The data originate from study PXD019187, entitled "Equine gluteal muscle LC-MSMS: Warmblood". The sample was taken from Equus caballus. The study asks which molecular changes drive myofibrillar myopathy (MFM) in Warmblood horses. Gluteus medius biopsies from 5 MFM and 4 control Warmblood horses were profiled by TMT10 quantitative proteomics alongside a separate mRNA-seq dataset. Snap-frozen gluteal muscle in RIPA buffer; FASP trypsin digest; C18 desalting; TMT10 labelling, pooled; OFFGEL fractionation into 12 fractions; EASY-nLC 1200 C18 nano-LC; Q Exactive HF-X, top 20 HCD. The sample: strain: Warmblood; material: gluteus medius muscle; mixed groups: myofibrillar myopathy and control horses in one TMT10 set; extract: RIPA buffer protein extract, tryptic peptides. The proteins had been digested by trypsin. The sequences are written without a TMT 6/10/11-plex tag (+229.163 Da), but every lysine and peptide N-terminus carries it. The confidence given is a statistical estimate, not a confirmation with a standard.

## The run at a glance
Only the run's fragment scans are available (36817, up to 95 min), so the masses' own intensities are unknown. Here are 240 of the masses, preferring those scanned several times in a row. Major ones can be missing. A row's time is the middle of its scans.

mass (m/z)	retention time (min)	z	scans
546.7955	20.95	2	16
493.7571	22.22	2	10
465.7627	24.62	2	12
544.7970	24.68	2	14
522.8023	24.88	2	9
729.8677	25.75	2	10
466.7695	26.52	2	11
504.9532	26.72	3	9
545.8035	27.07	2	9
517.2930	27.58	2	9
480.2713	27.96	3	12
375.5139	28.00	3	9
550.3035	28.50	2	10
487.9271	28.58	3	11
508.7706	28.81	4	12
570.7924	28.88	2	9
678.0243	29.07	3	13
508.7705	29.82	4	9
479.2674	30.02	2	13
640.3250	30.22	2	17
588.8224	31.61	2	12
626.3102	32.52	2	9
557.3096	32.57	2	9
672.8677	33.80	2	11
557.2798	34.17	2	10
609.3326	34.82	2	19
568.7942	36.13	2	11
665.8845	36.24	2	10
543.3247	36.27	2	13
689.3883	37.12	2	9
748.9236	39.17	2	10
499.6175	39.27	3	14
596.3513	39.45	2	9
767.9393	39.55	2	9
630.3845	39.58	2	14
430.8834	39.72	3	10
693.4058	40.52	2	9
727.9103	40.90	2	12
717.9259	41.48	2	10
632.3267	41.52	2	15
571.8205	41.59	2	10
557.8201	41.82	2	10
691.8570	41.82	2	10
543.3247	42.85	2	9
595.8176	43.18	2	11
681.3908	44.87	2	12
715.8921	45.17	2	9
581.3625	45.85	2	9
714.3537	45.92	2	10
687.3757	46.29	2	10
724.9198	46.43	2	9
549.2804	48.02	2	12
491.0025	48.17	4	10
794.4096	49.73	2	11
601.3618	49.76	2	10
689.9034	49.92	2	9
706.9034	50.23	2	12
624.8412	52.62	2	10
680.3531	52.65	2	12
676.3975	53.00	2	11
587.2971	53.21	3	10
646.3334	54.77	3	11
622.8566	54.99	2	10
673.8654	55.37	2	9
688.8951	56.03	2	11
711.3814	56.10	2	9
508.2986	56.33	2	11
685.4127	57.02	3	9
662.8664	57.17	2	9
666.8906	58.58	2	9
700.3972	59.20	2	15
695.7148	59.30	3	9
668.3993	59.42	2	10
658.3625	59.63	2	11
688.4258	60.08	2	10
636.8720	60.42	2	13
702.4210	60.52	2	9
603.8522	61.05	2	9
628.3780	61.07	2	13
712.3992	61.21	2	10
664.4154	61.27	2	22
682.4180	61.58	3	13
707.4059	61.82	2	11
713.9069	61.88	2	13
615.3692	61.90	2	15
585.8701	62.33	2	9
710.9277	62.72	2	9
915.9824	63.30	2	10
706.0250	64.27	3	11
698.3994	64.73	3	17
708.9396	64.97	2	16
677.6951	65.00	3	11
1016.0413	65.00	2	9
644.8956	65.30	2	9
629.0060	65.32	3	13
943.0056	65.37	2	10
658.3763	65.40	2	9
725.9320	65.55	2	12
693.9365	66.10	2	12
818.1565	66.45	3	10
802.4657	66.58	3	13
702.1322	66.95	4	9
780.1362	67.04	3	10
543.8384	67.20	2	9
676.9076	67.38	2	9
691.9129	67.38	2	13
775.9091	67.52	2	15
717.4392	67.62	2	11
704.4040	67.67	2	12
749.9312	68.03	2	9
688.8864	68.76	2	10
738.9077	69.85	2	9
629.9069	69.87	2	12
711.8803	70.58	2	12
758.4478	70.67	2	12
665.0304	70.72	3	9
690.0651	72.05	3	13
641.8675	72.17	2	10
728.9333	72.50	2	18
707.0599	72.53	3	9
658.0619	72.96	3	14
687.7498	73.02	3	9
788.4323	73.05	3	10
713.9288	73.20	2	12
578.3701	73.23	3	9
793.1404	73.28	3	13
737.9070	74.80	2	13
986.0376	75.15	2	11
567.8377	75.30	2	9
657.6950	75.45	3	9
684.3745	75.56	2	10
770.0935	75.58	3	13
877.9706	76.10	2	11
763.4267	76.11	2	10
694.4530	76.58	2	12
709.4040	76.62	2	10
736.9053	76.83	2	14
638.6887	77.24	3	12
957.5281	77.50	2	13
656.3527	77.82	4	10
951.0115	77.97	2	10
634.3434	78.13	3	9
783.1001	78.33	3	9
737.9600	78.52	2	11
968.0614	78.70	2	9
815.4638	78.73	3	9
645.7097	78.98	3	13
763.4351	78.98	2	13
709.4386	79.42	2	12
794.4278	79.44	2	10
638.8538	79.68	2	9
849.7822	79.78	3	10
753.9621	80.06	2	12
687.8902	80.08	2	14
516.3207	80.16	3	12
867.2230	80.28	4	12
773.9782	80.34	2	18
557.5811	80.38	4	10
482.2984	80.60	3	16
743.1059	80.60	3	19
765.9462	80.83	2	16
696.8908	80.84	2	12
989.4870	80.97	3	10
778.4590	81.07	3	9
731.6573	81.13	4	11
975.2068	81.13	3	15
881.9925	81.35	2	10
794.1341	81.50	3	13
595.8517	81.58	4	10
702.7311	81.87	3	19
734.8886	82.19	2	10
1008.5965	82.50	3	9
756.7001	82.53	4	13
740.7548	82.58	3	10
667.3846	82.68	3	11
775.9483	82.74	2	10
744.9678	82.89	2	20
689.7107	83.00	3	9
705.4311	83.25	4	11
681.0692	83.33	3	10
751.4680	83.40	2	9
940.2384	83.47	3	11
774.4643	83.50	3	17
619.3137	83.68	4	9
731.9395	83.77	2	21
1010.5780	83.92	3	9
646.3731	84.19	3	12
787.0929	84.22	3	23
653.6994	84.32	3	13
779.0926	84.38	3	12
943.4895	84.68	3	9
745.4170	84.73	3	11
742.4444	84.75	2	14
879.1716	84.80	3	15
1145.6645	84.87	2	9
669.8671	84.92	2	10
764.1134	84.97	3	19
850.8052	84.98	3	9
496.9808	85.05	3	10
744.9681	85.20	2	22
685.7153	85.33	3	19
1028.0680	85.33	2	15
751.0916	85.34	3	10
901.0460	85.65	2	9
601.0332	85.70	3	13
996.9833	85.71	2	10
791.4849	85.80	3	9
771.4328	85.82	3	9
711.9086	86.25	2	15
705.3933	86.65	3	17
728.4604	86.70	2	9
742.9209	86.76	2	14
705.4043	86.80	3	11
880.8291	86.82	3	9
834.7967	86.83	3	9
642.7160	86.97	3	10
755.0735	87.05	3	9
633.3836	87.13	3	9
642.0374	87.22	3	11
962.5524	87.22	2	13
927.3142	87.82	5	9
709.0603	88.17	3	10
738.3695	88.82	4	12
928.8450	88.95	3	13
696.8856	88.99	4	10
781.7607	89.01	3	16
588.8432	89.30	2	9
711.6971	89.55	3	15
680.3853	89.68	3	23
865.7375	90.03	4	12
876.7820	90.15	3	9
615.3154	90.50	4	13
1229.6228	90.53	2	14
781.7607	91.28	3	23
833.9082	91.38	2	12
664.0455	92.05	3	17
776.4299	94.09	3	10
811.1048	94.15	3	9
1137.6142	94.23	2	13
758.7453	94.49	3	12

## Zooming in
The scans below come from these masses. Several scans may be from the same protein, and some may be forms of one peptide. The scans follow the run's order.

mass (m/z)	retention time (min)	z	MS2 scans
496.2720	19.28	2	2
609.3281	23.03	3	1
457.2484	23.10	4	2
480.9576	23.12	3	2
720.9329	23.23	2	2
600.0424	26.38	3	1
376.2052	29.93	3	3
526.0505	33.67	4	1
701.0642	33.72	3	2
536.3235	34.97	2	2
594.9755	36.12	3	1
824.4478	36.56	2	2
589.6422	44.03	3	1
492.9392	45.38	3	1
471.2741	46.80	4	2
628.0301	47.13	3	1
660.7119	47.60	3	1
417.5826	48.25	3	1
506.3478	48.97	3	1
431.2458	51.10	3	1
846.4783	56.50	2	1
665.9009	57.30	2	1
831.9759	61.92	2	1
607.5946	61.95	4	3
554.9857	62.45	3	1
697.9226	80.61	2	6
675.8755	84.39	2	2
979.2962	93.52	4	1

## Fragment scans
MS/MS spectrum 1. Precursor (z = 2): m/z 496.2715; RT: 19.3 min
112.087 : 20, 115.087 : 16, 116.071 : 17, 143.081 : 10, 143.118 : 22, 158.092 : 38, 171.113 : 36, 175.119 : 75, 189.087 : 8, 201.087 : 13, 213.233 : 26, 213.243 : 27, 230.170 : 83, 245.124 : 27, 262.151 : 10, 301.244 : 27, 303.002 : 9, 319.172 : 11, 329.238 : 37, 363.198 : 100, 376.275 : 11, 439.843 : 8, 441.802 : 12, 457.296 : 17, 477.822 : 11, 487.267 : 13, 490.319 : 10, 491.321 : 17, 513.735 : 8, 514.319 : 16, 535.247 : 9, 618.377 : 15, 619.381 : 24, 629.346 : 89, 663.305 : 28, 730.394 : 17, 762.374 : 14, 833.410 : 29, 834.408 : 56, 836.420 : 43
Ranking:
#1 VQGDTSR (prob. 99%)
Source protein: Myosin light chain kinase 2, skeletal/cardiac muscle (MYLK2, A0A3Q2HGJ6)
Interpreted peaks: 175.119: y1, 262.151: y2, 363.198: y3, 535.247: y5, 663.305: y6, 329.238: b1, 457.296: b2, 514.319: b3, 629.346: b4, 730.394: b5, 158.092: y1-NH3, 245.124: y2-NH3, 301.244: a1, 487.267: prec-H2O++, 189.087: internal TS, 112.087: imm. R-NH3, 230.170: tag ion

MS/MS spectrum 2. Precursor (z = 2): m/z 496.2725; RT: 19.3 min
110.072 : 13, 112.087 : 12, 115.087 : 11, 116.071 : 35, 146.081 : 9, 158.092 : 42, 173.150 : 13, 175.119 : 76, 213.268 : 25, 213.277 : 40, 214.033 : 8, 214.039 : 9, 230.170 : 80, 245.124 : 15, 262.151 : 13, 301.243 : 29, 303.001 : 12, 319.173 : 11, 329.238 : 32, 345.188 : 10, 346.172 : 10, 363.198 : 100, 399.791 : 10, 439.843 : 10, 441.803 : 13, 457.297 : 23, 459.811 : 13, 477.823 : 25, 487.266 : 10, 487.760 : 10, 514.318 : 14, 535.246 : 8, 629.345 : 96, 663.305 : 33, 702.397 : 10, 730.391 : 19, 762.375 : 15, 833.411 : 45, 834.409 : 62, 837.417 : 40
The same precursor as scan 1 and at about the same time. Recurring here: that scan's b3, b4, b5, y1, y2, y3, y5 and y6.
Ranking:
#1 VQGDTSR (prob. 99%)
Source protein: Myosin light chain kinase 2, skeletal/cardiac muscle (MYLK2, A0A3Q2HGJ6)
Interpreted peaks: 175.119: y1, 262.151: y2, 363.198: y3, 535.246: y5, 663.305: y6, 329.238: b1, 457.297: b2, 514.318: b3, 629.345: b4, 730.391: b5, 158.092: y1-NH3, 245.124: y2-NH3, 345.188: y3-H2O, 346.172: y3-NH3, 301.243: a1, 702.397: a5, 487.266: prec-H2O++, 487.760: prec-NH3++, 112.087: imm. R-NH3, 230.170: tag ion

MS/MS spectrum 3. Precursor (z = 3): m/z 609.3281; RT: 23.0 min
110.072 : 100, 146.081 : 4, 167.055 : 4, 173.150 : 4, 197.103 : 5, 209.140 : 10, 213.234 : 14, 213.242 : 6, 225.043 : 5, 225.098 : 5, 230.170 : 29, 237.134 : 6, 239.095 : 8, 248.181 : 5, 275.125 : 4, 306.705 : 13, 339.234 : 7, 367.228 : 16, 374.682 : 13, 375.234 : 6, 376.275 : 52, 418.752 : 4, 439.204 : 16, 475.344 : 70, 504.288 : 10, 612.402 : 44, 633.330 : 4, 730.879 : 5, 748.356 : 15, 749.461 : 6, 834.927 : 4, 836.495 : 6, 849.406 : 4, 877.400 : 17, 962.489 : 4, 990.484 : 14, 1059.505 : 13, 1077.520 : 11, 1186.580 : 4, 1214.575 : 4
Ranking:
#1 HHEDEISHHVK (prob. 99%)
Source protein: ATPase inhibitor, mitochondrial (ATP5IF1, F6ZXT0)
Interpreted peaks: 376.275: y1, 475.344: y2, 612.402: y3, 306.705: y3++, 749.461: y4, 375.234: y4++, 836.495: y5, 418.752: y5++, 367.228: b1, 504.288: b2, 633.330: b3, 748.356: b4, 374.682: b4++, 877.400: b5, 439.204: b5++, 990.484: b6, 1077.520: b7, 1214.575: b8, 1059.505: b7-H2O, 339.234: a1, 849.406: a5, 962.489: a6, 1186.580: a8, 197.103: internal SH-CO, 209.140: internal HV-CO, 225.098: internal SH, 237.134: internal HV, 275.125: internal HH, 110.072: imm. H, 230.170: tag ion

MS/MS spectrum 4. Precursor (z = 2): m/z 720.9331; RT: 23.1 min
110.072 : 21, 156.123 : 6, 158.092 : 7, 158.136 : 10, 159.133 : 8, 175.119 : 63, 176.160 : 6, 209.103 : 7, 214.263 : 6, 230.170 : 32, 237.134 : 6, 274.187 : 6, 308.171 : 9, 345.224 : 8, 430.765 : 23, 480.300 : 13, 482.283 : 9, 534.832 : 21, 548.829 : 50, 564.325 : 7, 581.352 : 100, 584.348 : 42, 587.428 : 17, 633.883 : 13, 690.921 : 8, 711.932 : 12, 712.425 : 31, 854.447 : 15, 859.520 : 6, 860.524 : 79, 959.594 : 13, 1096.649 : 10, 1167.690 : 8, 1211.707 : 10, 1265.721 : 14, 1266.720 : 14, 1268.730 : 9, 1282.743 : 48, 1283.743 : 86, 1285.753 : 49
Ranking:
#1 KASDVHAVR (prob. 99%)
Source protein: Pyruvate kinase (PKM, A0A5F5PZ03)
Interpreted peaks: 175.119: y1, 274.187: y2, 345.224: y3, 482.283: y4, 581.352: y5, 854.447: y8, 587.428: b1, 860.524: b4, 430.765: b4++, 959.594: b5, 480.300: b5++, 1096.649: b6, 548.829: b6++, 1167.690: b7, 584.348: b7++, 633.883: b8++, 158.092: y1-NH3, 564.325: y5-NH3, 711.932: prec-H2O++, 712.425: prec-NH3++, 209.103: internal HA, 237.134: internal VH, 308.171: internal VHA, 110.072: imm. H, 230.170: tag ion

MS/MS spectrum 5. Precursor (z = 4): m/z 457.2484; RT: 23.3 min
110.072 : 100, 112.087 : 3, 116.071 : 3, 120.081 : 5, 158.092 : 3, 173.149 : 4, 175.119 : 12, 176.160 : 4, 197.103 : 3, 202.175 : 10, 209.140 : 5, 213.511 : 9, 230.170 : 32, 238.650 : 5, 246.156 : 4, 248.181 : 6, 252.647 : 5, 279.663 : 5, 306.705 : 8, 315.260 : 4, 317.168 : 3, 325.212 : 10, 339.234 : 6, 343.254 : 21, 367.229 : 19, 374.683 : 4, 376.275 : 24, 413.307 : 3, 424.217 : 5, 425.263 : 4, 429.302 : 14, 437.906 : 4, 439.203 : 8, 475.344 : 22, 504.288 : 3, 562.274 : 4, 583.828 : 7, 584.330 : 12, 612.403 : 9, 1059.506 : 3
The same neutral mass as scan 3, at another charge and at about the same time. Recurring here: scan 3's b1, b2, b4++, b5++, y1, y2, y3 and y3++.
Ranking:
#1 HHEDEISHHVK (prob. 99%)
Source protein: ATPase inhibitor, mitochondrial (ATP5IF1, F6ZXT0)
Interpreted peaks: 376.275: y1, 475.344: y2, 612.403: y3, 306.705: y3++, 367.229: b1, 504.288: b2, 252.647: b2++, 317.168: b3++, 374.683: b4++, 439.203: b5++, 1059.506: b7-H2O, 339.234: a1, 110.072: imm. H, 230.170: tag ion

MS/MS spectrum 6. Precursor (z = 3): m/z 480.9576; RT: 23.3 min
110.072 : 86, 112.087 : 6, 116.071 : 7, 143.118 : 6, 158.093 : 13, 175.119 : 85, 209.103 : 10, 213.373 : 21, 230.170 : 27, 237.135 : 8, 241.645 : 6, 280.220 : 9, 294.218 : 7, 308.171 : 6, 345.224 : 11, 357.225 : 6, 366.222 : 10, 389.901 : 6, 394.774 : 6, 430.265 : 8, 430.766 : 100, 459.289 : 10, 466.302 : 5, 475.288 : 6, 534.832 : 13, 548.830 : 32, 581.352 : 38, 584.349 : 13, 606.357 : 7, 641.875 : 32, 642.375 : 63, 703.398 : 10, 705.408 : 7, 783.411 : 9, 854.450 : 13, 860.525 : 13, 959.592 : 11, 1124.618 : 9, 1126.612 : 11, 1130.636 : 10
Same neutral mass as scan 4, in a different charge state and at about the same time. The peaks in common include scan 4's b4++, b5, b6++, b7++, y1, y3, y5 and y8.
Ranking:
#1 KASDVHAVR (prob. 99%)
Source protein: Pyruvate kinase (PKM, A0A5F5PZ03)
Interpreted peaks: 175.119: y1, 345.224: y3, 241.645: y4++, 581.352: y5, 783.411: y7, 854.450: y8, 294.218: b1++, 860.525: b4, 430.766: b4++, 959.592: b5, 548.830: b6++, 584.349: b7++, 158.093: y1-NH3, 475.288: prec-NH3+++, 209.103: internal HA, 237.135: internal VH, 308.171: internal VHA, 110.072: imm. H, 112.087: imm. R-NH3, 230.170: tag ion

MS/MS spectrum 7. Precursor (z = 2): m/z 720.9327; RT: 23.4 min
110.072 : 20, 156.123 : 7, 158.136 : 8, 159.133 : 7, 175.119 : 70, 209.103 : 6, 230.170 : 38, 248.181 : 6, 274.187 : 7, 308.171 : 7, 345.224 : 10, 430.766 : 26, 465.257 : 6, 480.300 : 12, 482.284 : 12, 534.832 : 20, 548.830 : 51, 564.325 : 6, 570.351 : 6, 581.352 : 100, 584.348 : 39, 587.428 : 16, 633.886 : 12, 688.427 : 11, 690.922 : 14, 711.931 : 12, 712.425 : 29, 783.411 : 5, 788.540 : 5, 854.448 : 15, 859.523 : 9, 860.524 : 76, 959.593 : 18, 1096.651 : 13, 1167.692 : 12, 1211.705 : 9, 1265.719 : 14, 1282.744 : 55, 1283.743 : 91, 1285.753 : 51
Same neutral mass as scan 6, at another charge and at about the same time. The peaks in common include that scan's b5, b6++, b7++, y1, y3, y5, y7 and y8.
Ranking:
#1 KASDVHAVR (prob. 99%)
Source protein: Pyruvate kinase (PKM, A0A5F5PZ03)
Interpreted peaks: 175.119: y1, 274.187: y2, 345.224: y3, 482.284: y4, 581.352: y5, 783.411: y7, 854.448: y8, 587.428: b1, 860.524: b4, 430.766: b4++, 959.593: b5, 480.300: b5++, 1096.651: b6, 548.830: b6++, 1167.692: b7, 584.348: b7++, 633.886: b8++, 465.257: y4-NH3, 564.325: y5-NH3, 711.931: prec-H2O++, 712.425: prec-NH3++, 209.103: internal HA, 308.171: internal VHA, 110.072: imm. H, 230.170: tag ion

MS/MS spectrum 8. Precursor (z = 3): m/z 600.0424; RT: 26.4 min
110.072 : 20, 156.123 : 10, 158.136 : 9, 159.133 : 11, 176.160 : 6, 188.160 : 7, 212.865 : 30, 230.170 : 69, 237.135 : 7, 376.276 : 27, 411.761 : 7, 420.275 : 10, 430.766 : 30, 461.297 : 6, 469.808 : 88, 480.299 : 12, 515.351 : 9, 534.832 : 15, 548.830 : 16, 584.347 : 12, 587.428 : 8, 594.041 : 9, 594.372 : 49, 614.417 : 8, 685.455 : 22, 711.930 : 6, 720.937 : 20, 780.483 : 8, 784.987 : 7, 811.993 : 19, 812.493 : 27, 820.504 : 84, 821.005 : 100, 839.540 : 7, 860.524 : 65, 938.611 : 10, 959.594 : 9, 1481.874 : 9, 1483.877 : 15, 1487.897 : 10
Relative to scan 4, this peptide measures about 357.25 Da heavier. Recurring here: that scan's b1, b4, b4++, b5, b5++, b6++ and b7++. Moved by the same mass: that scan's y4 to 839.540 (y5 here), y5 to 938.611 (y6 here).
Ranking:
#1 KASDVHAVRK (prob. 99%)
Source protein: Pyruvate kinase (PKM, A0A5F5PZ03)
Interpreted peaks: 376.276: y1, 839.540: y5, 420.275: y5++, 938.611: y6, 469.808: y6++, 587.428: b1, 860.524: b4, 430.766: b4++, 959.594: b5, 480.299: b5++, 548.830: b6++, 584.347: b7++, 711.930: b9++, 515.351: y2-NH3, 614.417: y3-NH3, 685.455: y4-NH3, 411.761: y5-NH3++, 461.297: y6-NH3++, 594.041: prec-H2O+++, 594.372: prec-NH3+++, 237.135: internal VH, 110.072: imm. H, 230.170: tag ion

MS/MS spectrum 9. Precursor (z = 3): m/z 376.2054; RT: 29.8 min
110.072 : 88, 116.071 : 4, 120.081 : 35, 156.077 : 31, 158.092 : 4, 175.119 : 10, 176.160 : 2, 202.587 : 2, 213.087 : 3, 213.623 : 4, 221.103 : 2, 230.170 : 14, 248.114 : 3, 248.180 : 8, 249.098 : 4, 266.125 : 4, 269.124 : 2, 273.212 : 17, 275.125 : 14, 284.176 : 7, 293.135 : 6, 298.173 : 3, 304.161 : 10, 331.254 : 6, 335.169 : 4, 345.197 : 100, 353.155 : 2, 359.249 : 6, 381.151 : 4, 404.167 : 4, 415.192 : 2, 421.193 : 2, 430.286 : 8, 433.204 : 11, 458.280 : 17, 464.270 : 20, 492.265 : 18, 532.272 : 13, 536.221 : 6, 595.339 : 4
Ranking:
#1 DLHVEER (prob. 90%)
Source protein: Phosphatidylcholine transfer protein (PCTP, A0A5F5PRJ2)
Interpreted peaks: 175.119: y1, 304.161: y2, 433.204: y3, 532.272: y4, 335.169: y5++, 345.197: b1, 458.280: b2, 595.339: b3, 298.173: b3++, 158.092: y1-NH3, 415.192: y3-H2O, 430.286: a2, 110.072: imm. H, 230.170: tag ion

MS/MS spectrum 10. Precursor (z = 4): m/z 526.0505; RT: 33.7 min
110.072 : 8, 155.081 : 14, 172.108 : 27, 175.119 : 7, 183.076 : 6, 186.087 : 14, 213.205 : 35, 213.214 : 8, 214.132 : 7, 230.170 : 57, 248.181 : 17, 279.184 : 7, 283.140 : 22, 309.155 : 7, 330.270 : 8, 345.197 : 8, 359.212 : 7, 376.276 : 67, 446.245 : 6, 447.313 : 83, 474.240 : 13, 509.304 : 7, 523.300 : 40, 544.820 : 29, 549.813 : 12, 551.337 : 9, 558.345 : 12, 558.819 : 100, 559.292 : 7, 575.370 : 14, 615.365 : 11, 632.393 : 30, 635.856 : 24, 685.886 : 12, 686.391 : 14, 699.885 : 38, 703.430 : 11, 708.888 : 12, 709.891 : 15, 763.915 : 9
Ranking:
#1 EAEEKAPGQAGQAK (prob. 99%)
Source protein: Myosin light chain kinase 2, skeletal/cardiac muscle (MYLK2, A0A3Q2HGJ6)
Interpreted peaks: 376.276: y1, 447.313: y2, 575.370: y3, 632.393: y4, 703.430: y5, 359.212: b1, 559.292: b3, 523.300: b5++, 558.819: b6++, 635.856: b8++, 699.885: b9++, 763.915: b11++, 558.345: y3-NH3, 615.365: y4-NH3, 549.813: b6-H2O++, 155.081: internal PG, 186.087: internal GQ, 283.140: internal PGQ, 230.170: tag ion

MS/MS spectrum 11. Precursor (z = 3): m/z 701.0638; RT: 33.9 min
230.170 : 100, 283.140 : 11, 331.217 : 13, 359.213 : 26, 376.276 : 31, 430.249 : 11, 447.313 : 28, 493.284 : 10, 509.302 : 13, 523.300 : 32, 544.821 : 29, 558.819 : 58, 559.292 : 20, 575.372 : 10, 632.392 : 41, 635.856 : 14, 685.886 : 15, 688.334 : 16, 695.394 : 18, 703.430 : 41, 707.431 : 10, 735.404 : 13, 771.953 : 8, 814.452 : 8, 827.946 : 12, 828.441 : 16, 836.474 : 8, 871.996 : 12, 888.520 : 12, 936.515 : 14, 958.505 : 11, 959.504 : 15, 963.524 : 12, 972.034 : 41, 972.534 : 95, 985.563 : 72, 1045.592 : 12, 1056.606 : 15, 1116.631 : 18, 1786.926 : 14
Same neutral mass as scan 10, at another charge and at about the same time. The peaks in common include scan 10's b5++, b6++, b8++, y1, y2, y3, y4 and y5.
Ranking:
#1 EAEEKAPGQAGQAK (prob. 99%)
Source protein: Myosin light chain kinase 2, skeletal/cardiac muscle (MYLK2, A0A3Q2HGJ6)
Interpreted peaks: 376.276: y1, 447.313: y2, 575.372: y3, 632.392: y4, 703.430: y5, 985.563: y8, 493.284: y8++, 1056.606: y9, 707.431: y10++, 771.953: y11++, 836.474: y12++, 871.996: y13++, 359.213: b1, 430.249: b2, 559.292: b3, 688.334: b4, 1045.592: b5, 523.300: b5++, 1116.631: b6, 558.819: b6++, 635.856: b8++, 735.404: b10++, 827.946: b12++, 331.217: a1, 695.394: prec-NH3+++, 283.140: internal PGQ, 230.170: tag ion, 828.441: b12++ isotope

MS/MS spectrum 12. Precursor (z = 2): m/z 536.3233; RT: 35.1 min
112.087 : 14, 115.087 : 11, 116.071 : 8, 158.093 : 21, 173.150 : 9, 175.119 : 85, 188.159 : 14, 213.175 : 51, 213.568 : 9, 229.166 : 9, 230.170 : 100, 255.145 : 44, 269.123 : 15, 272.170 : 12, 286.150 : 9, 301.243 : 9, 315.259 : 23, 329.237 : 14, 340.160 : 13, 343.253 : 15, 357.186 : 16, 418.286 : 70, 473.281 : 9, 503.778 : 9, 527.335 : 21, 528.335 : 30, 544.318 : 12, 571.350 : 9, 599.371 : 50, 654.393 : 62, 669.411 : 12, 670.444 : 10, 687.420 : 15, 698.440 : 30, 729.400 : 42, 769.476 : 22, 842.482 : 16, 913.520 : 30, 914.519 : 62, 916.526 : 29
Ranking:
#1 IGQAVAQR (prob. 99%)
Source protein: Glyoxylate reductase/hydroxypyruvate reductase (GRHPR, F6YQH0)
Interpreted peaks: 175.119: y1, 473.281: y4, 544.318: y5, 729.400: y7, 343.253: b1, 528.335: b3, 599.371: b4, 698.440: b5, 769.476: b6, 158.093: y1-NH3, 286.150: y2-NH3, 357.186: y3-NH3, 315.259: a1, 670.444: a5, 112.087: imm. R-NH3, 230.170: tag ion

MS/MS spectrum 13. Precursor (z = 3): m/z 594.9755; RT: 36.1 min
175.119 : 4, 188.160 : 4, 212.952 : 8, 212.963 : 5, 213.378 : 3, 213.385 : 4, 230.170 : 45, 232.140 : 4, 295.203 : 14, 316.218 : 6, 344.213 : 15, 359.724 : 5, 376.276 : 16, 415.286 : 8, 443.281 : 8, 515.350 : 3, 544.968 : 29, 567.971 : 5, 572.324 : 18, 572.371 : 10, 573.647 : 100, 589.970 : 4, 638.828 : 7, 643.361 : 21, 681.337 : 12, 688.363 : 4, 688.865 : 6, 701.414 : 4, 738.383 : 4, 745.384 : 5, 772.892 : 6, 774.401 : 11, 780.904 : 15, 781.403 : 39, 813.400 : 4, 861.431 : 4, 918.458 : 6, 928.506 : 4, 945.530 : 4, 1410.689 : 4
Ranking:
#1 NVEAMSGM(ox)EGRK (prob. 99%)
Source protein: Troponin I, cardiac muscle (TNNI1, A0A9L0RAD5)
Interpreted peaks: 376.276: y1, 295.203: y3++, 359.724: y4++, 344.213: b1, 443.281: b2, 572.324: b3, 643.361: b4, 774.401: b5, 861.431: b6, 918.458: b7, 515.350: y2-NH3, 572.371: y3-NH3, 701.414: y4-NH3, 945.530: y7-CH4SO, 316.218: a1, 415.286: a2, 573.647: prec-CH4SO+++, 230.170: tag ion

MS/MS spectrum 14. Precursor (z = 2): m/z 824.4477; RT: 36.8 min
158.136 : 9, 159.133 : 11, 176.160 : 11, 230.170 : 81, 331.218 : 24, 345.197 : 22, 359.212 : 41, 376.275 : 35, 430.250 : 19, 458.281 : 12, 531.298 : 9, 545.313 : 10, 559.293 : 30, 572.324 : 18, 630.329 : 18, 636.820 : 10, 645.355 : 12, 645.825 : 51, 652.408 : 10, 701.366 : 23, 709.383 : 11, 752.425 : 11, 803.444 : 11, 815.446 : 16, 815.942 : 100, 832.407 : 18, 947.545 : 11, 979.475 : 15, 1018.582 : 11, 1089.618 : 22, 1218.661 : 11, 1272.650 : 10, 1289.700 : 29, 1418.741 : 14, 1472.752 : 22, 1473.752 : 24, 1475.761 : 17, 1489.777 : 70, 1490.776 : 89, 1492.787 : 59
Ranking:
#1 EAEAAMFHRK (prob. 99%)
Source protein: Pyruvate kinase (PKM, A0A5F5PZ03)
Interpreted peaks: 376.275: y1, 947.545: y5, 1018.582: y6, 1089.618: y7, 545.313: y7++, 1218.661: y8, 1289.700: y9, 645.355: y9++, 359.212: b1, 430.250: b2, 559.293: b3, 630.329: b4, 701.366: b5, 832.407: b6, 979.475: b7, 636.820: b9++, 652.408: y3-NH3, 331.218: a1, 531.298: a3, 815.446: prec-H2O++, 815.942: prec-NH3++, 230.170: tag ion

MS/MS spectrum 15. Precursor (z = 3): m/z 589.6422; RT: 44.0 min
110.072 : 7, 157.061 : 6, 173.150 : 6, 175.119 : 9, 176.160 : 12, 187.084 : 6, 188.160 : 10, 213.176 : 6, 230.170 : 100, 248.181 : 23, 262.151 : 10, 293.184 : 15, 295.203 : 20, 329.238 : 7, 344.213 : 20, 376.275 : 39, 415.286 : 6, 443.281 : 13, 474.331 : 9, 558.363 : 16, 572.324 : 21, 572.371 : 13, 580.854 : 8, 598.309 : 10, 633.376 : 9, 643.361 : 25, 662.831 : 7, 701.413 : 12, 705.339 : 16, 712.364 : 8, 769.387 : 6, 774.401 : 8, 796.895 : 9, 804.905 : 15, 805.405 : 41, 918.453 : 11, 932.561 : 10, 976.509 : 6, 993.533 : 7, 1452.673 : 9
Compared with scan 13, the neutral mass is about 16.00 Da lighter. Shared peaks include that scan's b1, b2, b3, b4, b5, b7, y1 and y3++.
Ranking:
#1 NVEAMSGMEGRK (prob. 99%)
Source protein: Troponin I, cardiac muscle (TNNI1, A0A9L0RAD5)
Interpreted peaks: 376.275: y1, 295.203: y3++, 993.533: y7, 598.309: y9++, 662.831: y10++, 712.364: y11++, 344.213: b1, 443.281: b2, 572.324: b3, 643.361: b4, 774.401: b5, 918.453: b7, 572.371: y3-NH3, 701.413: y4-NH3, 976.509: y7-NH3, 415.286: a2, 230.170: tag ion

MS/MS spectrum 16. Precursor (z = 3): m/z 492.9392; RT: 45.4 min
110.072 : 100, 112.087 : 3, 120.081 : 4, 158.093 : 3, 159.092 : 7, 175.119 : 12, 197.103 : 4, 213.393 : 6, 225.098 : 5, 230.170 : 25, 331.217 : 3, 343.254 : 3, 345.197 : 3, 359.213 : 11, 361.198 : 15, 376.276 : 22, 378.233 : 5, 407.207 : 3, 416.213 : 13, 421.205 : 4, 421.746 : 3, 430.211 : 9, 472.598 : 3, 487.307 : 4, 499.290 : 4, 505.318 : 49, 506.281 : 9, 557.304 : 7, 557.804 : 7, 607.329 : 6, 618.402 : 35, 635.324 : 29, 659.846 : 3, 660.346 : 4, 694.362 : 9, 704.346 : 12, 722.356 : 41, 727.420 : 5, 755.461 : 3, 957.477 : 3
Ranking:
#1 EFESHLEK (prob. 99%)
Source protein: N-lysine methyltransferase SMYD2 (SMYD2, A0A9L0RBB5)
Interpreted peaks: 376.276: y1, 505.318: y2, 618.402: y3, 755.461: y4, 378.233: y4++, 421.746: y5++, 359.213: b1, 506.281: b2, 635.324: b3, 722.356: b4, 430.211: b5++, 487.307: y2-H2O, 704.346: b4-H2O, 421.205: b5-H2O++, 331.217: a1, 607.329: a3, 694.362: a4, 197.103: internal SH-CO, 225.098: internal SH, 110.072: imm. H, 120.081: imm. F, 230.170: tag ion

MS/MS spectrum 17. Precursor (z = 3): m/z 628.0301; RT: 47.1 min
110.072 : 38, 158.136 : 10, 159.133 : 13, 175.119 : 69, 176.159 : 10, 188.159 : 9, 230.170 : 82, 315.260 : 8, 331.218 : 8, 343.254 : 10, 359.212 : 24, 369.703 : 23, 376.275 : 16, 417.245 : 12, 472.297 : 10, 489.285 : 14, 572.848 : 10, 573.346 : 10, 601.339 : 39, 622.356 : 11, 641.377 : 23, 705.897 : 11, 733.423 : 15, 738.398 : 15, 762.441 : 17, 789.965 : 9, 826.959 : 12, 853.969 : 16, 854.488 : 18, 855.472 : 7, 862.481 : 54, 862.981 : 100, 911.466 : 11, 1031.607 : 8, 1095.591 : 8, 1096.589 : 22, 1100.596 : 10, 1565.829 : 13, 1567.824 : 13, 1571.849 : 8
Ranking:
#1 EIEHLQKEIER (prob. 99%)
Source protein: ATPase inhibitor, mitochondrial (ATP5IF1, F6ZXT0)
Interpreted peaks: 175.119: y1, 417.245: y3, 1031.607: y6, 572.848: y7++, 641.377: y8++, 705.897: y9++, 762.441: y10++, 359.212: b1, 472.297: b2, 601.339: b3, 738.398: b4, 369.703: b4++, 733.423: b8++, 789.965: b9++, 854.488: b10++, 331.218: a1, 573.346: a3, 622.356: prec-NH3+++, 110.072: imm. H, 230.170: tag ion

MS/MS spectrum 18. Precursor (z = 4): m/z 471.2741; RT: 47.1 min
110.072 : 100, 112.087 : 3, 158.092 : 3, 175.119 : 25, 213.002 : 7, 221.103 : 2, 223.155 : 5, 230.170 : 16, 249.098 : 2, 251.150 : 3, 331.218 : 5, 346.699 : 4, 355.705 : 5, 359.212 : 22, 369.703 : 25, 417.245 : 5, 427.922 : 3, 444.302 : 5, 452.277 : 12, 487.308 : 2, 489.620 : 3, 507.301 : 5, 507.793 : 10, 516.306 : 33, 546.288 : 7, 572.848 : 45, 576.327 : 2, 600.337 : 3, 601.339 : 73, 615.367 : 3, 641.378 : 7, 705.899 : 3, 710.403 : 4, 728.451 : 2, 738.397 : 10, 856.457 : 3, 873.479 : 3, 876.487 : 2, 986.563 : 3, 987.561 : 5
The same neutral mass as scan 17, at another charge and at about the same time. Shared peaks include scan 17's b3, b4, b4++, y1, y3, y7++, y8++ and y9++.
Ranking:
#1 EIEHLQKEIER (prob. 99%)
Source protein: ATPase inhibitor, mitochondrial (ATP5IF1, F6ZXT0)
Interpreted peaks: 175.119: y1, 417.245: y3, 546.288: y4, 452.277: y5++, 516.306: y6++, 572.848: y7++, 641.378: y8++, 427.922: y8+++, 705.899: y9++, 359.212: b1, 601.339: b3, 738.397: b4, 369.703: b4++, 158.092: y1-NH3, 507.301: y6-H2O++, 507.793: y6-NH3++, 331.218: a1, 444.302: a2, 710.403: a4, 223.155: internal HL-CO, 251.150: internal HL, 487.308: internal KE, 615.367: internal QKE, 728.451: internal LQKE, 110.072: imm. H, 112.087: imm. R-NH3, 230.170: tag ion

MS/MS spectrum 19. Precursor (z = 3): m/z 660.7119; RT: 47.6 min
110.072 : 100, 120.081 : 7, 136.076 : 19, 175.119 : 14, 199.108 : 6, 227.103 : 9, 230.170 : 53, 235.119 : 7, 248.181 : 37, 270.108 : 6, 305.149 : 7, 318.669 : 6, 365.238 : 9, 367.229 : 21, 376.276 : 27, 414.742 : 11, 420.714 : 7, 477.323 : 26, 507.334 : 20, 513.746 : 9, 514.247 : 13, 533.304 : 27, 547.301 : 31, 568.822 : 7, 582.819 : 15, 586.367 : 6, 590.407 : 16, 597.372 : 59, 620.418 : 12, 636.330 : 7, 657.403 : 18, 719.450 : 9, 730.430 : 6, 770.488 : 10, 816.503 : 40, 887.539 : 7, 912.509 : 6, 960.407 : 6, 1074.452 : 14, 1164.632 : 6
Ranking:
#1 VDRLDGAHAPELTK (prob. 99%)
Source protein: Glutaredoxin 3 (GLRX3, A0A9L0TUL0)
Interpreted peaks: 376.276: y1, 477.323: y2, 590.407: y3, 719.450: y4, 816.503: y5, 887.539: y6, 414.742: b5++, 547.301: b8++, 1164.632: b9, 582.819: b9++, 199.108: internal PE-CO, 227.103: internal PE, 110.072: imm. H, 230.170: tag ion

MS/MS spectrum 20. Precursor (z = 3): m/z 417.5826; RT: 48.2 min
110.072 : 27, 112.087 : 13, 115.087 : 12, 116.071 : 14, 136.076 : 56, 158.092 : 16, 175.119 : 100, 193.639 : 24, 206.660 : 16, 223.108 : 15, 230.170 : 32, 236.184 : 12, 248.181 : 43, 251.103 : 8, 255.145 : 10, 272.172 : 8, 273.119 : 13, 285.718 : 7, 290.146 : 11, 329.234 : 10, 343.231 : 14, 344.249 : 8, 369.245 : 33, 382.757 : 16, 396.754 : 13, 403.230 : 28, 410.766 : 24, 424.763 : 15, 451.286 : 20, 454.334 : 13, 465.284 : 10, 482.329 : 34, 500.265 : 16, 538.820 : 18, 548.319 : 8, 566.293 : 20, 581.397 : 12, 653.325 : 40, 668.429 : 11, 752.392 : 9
Ranking:
#1 RLVSYLDR (prob. 99%)
Source protein: Prosaposin (PSAP, F6YQM5)
Interpreted peaks: 175.119: y1, 290.146: y2, 403.230: y3, 566.293: y4, 653.325: y5, 752.392: y6, 193.639: b1++, 343.231: b4++, 424.763: b5++, 538.820: b7++, 158.092: y1-NH3, 273.119: y2-NH3, 482.329: b2-NH3, 581.397: b3-NH3, 668.429: b4-NH3, 223.108: internal SY-CO, 251.103: internal SY, 112.087: imm. R-NH3, 136.076: imm. Y, 230.170: tag ion

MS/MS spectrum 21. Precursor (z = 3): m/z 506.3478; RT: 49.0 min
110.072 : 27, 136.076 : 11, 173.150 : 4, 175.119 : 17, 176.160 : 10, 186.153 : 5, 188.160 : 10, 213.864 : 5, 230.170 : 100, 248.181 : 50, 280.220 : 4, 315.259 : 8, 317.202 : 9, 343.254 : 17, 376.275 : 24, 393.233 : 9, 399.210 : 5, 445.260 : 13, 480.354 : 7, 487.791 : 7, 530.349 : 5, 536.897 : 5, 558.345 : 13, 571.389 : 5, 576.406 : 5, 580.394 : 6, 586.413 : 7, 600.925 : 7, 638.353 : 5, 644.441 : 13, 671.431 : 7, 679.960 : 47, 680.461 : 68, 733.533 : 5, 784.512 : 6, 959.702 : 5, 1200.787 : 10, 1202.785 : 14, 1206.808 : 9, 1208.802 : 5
Ranking:
#1 SQILLKK (prob. 99%)
Source protein: Myosin light chain kinase 2, skeletal/cardiac muscle (MYLK2, A0A3Q2HGJ6)
Interpreted peaks: 376.275: y1, 733.533: y2, 959.702: y4, 480.354: y4++, 536.897: y5++, 600.925: y6++, 317.202: b1, 445.260: b2, 558.345: b3, 671.431: b4, 784.512: b5, 571.389: b6++, 530.349: a3, 230.170: tag ion

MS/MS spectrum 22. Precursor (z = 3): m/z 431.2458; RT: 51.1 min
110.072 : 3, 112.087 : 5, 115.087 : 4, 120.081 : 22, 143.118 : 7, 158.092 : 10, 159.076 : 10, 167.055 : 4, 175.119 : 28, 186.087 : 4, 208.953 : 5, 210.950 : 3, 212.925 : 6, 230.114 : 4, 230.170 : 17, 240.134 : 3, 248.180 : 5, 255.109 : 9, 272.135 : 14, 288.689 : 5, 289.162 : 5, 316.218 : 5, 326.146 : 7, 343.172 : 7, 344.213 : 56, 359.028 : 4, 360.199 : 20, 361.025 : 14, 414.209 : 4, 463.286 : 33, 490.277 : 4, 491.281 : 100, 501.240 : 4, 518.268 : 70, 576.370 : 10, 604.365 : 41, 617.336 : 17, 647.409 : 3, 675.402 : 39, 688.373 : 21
Ranking:
#1 NFIAVSAANR (prob. 99%)
Source protein: Myosin light chain kinase 2, skeletal/cardiac muscle (MYLK2, A0A3Q2HGJ6)
Interpreted peaks: 175.119: y1, 289.162: y2, 360.199: y3, 518.268: y5, 617.336: y6, 688.373: y7, 344.213: b1, 491.281: b2, 604.365: b3, 675.402: b4, 158.092: y1-NH3, 272.135: y2-NH3, 343.172: y3-NH3, 414.209: y4-NH3, 501.240: y5-NH3, 316.218: a1, 463.286: a2, 576.370: a3, 647.409: a4, 159.076: internal SA, 186.087: internal AN, 230.114: internal SAA, 112.087: imm. R-NH3, 120.081: imm. F, 230.170: tag ion

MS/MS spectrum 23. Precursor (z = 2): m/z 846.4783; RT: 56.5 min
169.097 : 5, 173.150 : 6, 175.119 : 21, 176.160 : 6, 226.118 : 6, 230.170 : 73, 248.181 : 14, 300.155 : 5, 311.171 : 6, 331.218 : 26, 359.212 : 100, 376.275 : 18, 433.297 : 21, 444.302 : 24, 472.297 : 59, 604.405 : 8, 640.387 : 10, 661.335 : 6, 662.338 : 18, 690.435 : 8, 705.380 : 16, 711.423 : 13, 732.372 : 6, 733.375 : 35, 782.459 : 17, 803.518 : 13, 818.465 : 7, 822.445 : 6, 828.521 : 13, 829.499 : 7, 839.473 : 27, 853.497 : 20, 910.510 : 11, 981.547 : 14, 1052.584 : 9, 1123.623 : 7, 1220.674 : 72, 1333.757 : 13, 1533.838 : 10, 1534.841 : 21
Ranking:
#1 EMIKAGMNIAR (prob. 90%)
#2 EIMKAGMNIAR (prob. 5%)
These differ by one swap of neighbours.
Source protein: a variant or close relative of Pyruvate kinase (PKM, A0A5F5PZ03)
Interpreted peaks under the best match: 175.119: y1, 661.335: y6, 732.372: y7, 359.212: b1, 1333.757: b8, 331.218: a1, 230.170: tag ion

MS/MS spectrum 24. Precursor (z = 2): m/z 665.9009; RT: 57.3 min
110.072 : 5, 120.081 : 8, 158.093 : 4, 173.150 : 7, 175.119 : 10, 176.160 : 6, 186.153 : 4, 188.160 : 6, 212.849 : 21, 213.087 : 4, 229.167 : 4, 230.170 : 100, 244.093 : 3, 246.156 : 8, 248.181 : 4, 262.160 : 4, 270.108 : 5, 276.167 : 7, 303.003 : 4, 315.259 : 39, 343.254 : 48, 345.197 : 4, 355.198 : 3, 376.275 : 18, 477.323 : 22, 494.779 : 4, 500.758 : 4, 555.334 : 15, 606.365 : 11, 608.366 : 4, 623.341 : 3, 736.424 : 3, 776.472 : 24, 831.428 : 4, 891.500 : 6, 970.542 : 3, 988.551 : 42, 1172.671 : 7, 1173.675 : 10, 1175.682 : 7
Ranking:
#1 LPDGIETK (prob. 99%)
Source protein: Heat shock protein beta-3 (HSPB3, F6PKL0)
Interpreted peaks: 376.275: y1, 477.323: y2, 606.365: y3, 776.472: y5, 891.500: y6, 988.551: y7, 494.779: y7++, 343.254: b1, 555.334: b3, 970.542: y7-H2O, 315.259: a1, 213.087: internal PD, 270.108: internal PDG, 230.170: tag ion

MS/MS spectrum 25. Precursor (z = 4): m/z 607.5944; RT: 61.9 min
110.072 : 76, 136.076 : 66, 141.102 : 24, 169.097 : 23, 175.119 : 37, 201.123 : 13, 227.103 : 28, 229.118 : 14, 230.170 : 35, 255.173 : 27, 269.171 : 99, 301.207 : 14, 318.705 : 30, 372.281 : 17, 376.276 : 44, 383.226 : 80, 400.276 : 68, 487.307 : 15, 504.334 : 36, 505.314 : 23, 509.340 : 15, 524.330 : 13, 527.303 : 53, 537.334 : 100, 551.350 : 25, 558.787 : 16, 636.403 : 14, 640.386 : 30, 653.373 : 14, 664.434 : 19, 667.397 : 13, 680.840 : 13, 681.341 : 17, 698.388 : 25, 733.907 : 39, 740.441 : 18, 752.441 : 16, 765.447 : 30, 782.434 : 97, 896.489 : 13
Ranking:
#1 GIHVEVPAAEADRLGPLQVAR (prob. 99%)
Source protein: Electron transfer flavoprotein subunit beta (ETFB, A0A9L0SBU9)
Interpreted peaks: 175.119: y1, 740.441: y7, 505.314: y9++, 698.388: y13++, 733.907: y14++, 782.434: y15++, 896.489: y17++, 400.276: b2, 537.334: b3, 269.171: b3++, 636.403: b4, 318.705: b4++, 765.447: b5, 383.226: b5++, 372.281: a2, 509.340: a3, 141.102: internal PA-CO, 169.097: internal PA, 201.123: internal VE-CO, 229.118: internal VE, 110.072: imm. H, 230.170: tag ion

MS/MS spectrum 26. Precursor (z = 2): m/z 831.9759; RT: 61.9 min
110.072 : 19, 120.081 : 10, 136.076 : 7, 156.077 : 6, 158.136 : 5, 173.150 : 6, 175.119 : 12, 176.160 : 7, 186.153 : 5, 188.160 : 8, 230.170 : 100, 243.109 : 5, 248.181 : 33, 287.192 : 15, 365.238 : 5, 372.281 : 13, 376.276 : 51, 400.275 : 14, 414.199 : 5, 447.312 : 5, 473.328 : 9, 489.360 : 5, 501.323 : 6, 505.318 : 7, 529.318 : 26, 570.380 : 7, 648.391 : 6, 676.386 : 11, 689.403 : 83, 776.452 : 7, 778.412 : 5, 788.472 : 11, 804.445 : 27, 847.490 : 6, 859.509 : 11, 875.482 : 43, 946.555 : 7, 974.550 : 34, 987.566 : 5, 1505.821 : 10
Ranking:
#1 GIEFQAVPSEK (prob. 99%)
Source protein: Myosin light chain kinase 2, skeletal/cardiac muscle (MYLK2, A0A3Q2HGJ6)
Interpreted peaks: 376.276: y1, 505.318: y2, 689.403: y4, 788.472: y5, 859.509: y6, 987.566: y7, 287.192: b1, 400.275: b2, 529.318: b3, 676.386: b4, 804.445: b5, 875.482: b6, 974.550: b7, 372.281: a2, 501.323: a3, 648.391: a4, 776.452: a5, 847.490: a6, 946.555: a7, 120.081: imm. F, 230.170: tag ion

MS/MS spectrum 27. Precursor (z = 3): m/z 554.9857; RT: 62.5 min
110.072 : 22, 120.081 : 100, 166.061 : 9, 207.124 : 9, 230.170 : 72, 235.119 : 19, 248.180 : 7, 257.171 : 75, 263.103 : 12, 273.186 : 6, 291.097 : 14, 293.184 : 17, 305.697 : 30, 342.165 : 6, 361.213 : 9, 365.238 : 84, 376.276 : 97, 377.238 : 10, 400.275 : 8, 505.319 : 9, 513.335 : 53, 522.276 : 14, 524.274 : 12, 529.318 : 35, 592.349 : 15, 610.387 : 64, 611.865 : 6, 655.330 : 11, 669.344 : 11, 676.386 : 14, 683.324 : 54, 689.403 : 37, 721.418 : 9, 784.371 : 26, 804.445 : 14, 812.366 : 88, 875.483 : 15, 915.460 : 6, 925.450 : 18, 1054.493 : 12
Same neutral mass as scan 26, in a different charge state. The peaks in common include that scan's b2, b3, b4, b5, b6, y1, y2 and y4.
Ranking:
#1 GIEFQAVPSEK (prob. 99%)
Source protein: Myosin light chain kinase 2, skeletal/cardiac muscle (MYLK2, A0A3Q2HGJ6)
Interpreted peaks: 376.276: y1, 505.319: y2, 592.349: y3, 689.403: y4, 400.275: b2, 529.318: b3, 676.386: b4, 804.445: b5, 875.483: b6, 120.081: imm. F, 230.170: tag ion

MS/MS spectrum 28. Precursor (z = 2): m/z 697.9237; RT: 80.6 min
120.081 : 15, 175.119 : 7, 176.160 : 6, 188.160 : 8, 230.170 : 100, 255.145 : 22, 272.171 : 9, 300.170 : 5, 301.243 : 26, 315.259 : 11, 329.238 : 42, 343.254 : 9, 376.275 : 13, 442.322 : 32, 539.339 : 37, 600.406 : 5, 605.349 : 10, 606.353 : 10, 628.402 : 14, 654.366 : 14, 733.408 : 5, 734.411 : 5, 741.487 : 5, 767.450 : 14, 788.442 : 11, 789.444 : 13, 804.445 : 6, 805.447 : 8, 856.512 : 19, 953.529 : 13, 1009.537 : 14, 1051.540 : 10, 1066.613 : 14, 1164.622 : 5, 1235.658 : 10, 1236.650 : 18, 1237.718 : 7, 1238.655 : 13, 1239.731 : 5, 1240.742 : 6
Ranking:
#1 VLWLDYK (prob. 99%)
Source protein: Pyruvate kinase (PKM, A0A5F5PZ03)
Interpreted peaks: 376.275: y1, 539.339: y2, 654.366: y3, 767.450: y4, 953.529: y5, 1066.613: y6, 329.238: b1, 442.322: b2, 628.402: b3, 741.487: b4, 856.512: b5, 301.243: a1, 600.406: a3, 300.170: internal LW, 230.170: tag ion
Another precursor seems to contribute: LFDQAFGLPR/2 at m/z 696.89, with 175.119: y1, 272.171: y2, 605.349: b3, 733.408: b4, 788.442: y7, 804.445: b5

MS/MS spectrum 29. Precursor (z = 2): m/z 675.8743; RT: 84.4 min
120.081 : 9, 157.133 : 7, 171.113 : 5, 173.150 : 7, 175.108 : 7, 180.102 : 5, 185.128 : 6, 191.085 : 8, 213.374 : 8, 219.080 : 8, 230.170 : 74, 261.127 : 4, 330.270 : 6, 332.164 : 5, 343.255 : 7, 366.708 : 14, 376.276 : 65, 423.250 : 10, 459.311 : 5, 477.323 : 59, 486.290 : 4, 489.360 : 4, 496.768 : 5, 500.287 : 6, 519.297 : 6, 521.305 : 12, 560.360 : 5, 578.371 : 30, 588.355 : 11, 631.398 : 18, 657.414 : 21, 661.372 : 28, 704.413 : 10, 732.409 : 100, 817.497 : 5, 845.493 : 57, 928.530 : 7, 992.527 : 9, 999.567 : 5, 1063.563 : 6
Ranking:
#1 ISSSGALM(ox)ALGV (prob. 99%)
Source protein: Myosin light chain kinase 2, skeletal/cardiac muscle (MYLK2, A0A3Q2HGJ6)
Interpreted peaks: 175.108: y2, 343.255: b1, 661.372: b5, 732.409: b6, 845.493: b7, 992.527: b8, 1063.563: b9, 928.530: b8-CH4SO, 999.567: b9-CH4SO, 704.413: a6, 817.497: a7, 332.164: internal ALM(ox), 230.170: tag ion

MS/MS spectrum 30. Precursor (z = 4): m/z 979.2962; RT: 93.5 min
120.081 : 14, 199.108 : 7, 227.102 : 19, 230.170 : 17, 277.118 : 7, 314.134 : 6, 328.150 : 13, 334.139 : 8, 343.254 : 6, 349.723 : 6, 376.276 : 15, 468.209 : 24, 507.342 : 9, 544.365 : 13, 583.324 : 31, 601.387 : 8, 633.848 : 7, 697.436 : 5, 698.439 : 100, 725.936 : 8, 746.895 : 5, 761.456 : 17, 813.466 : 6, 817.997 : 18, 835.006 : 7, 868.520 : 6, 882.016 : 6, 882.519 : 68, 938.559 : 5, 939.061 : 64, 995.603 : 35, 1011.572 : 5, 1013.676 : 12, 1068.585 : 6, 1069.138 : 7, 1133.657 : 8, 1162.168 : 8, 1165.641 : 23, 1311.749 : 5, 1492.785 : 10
Ranking:
#1 LLAEKPPNEALELIFEGVPETPGPTDPGPAK (prob. 99%)
Source protein: Myosin light chain kinase 2, skeletal/cardiac muscle (MYLK2, A0A3Q2HGJ6)
Interpreted peaks: 376.276: y1, 544.365: y3, 601.387: y4, 698.439: y5, 349.723: y5++, 813.466: y6, 1011.572: y8, 1068.585: y9, 1165.641: y10, 583.324: y10++, 633.848: y11++, 1492.785: y13, 746.895: y13++, 343.254: b1, 1013.676: b5, 507.342: b5++, 725.936: b9++, 761.456: b10++, 817.997: b11++, 882.519: b12++, 939.061: b13++, 995.603: b14++, 1069.138: b15++, 1133.657: b16++, 1162.168: b17++, 199.108: internal TP, 227.102: internal PE, 277.118: internal FE, 314.134: internal PTD, 328.150: internal PET, 334.139: internal FEG, 468.209: internal PGPTD, 120.081: imm. F, 230.170: tag ion

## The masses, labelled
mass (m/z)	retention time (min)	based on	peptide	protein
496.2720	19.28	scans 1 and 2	VQGDTSR	MYLK2
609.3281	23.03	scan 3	HHEDEISHHVK	ATP5IF1
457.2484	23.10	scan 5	HHEDEISHHVK	ATP5IF1
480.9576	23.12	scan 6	KASDVHAVR	PKM
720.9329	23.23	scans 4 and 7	KASDVHAVR	PKM
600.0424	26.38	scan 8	KASDVHAVRK	PKM
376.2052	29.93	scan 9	DLHVEER	PCTP
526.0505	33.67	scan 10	EAEEKAPGQAGQAK	MYLK2
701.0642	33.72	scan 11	EAEEKAPGQAGQAK	MYLK2
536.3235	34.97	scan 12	IGQAVAQR	GRHPR
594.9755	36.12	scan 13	NVEAMSGM(ox)EGRK	TNNI1
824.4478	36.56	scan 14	EAEAAMFHRK	PKM
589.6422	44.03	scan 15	NVEAMSGMEGRK	TNNI1
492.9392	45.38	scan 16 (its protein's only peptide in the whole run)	EFESHLEK	SMYD2 (rests on one peptide)
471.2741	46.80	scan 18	EIEHLQKEIER	ATP5IF1
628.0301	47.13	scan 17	EIEHLQKEIER	ATP5IF1
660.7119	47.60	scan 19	VDRLDGAHAPELTK	GLRX3
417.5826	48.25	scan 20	RLVSYLDR	PSAP
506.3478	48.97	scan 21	SQILLKK	MYLK2
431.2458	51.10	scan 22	NFIAVSAANR	MYLK2
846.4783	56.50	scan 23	EMIKAGMNIAR	a variant or close relative of PKM
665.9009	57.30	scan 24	LPDGIETK	HSPB3
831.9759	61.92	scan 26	GIEFQAVPSEK	MYLK2
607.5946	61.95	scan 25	GIHVEVPAAEADRLGPLQVAR	ETFB
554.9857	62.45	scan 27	GIEFQAVPSEK	MYLK2
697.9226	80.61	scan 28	VLWLDYK	PKM
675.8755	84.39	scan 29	ISSSGALM(ox)ALGV	MYLK2
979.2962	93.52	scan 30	LLAEKPPNEALELIFEGVPETPGPTDPGPAK	MYLK2

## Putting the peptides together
- Scans 1, 2, 10, 11, 21, 22, 26, 27, 29 and 30: 7 peptides of Myosin light chain kinase 2, skeletal/cardiac muscle (MYLK2, A0A3Q2HGJ6). These scans cover residues 467-497, 512-543, 862-868, 878-887 and 891-902 of its 902 residues.
- Scans 3, 5, 17 and 18: 2 peptides of ATPase inhibitor, mitochondrial (ATP5IF1, F6ZXT0). These scans cover residues 73-94 of its 108 residues.
- Scans 4, 6, 7, 8, 14, 23 and 28: 5 peptides of Pyruvate kinase (PKM, A0A5F5PZ03) or of its close relatives.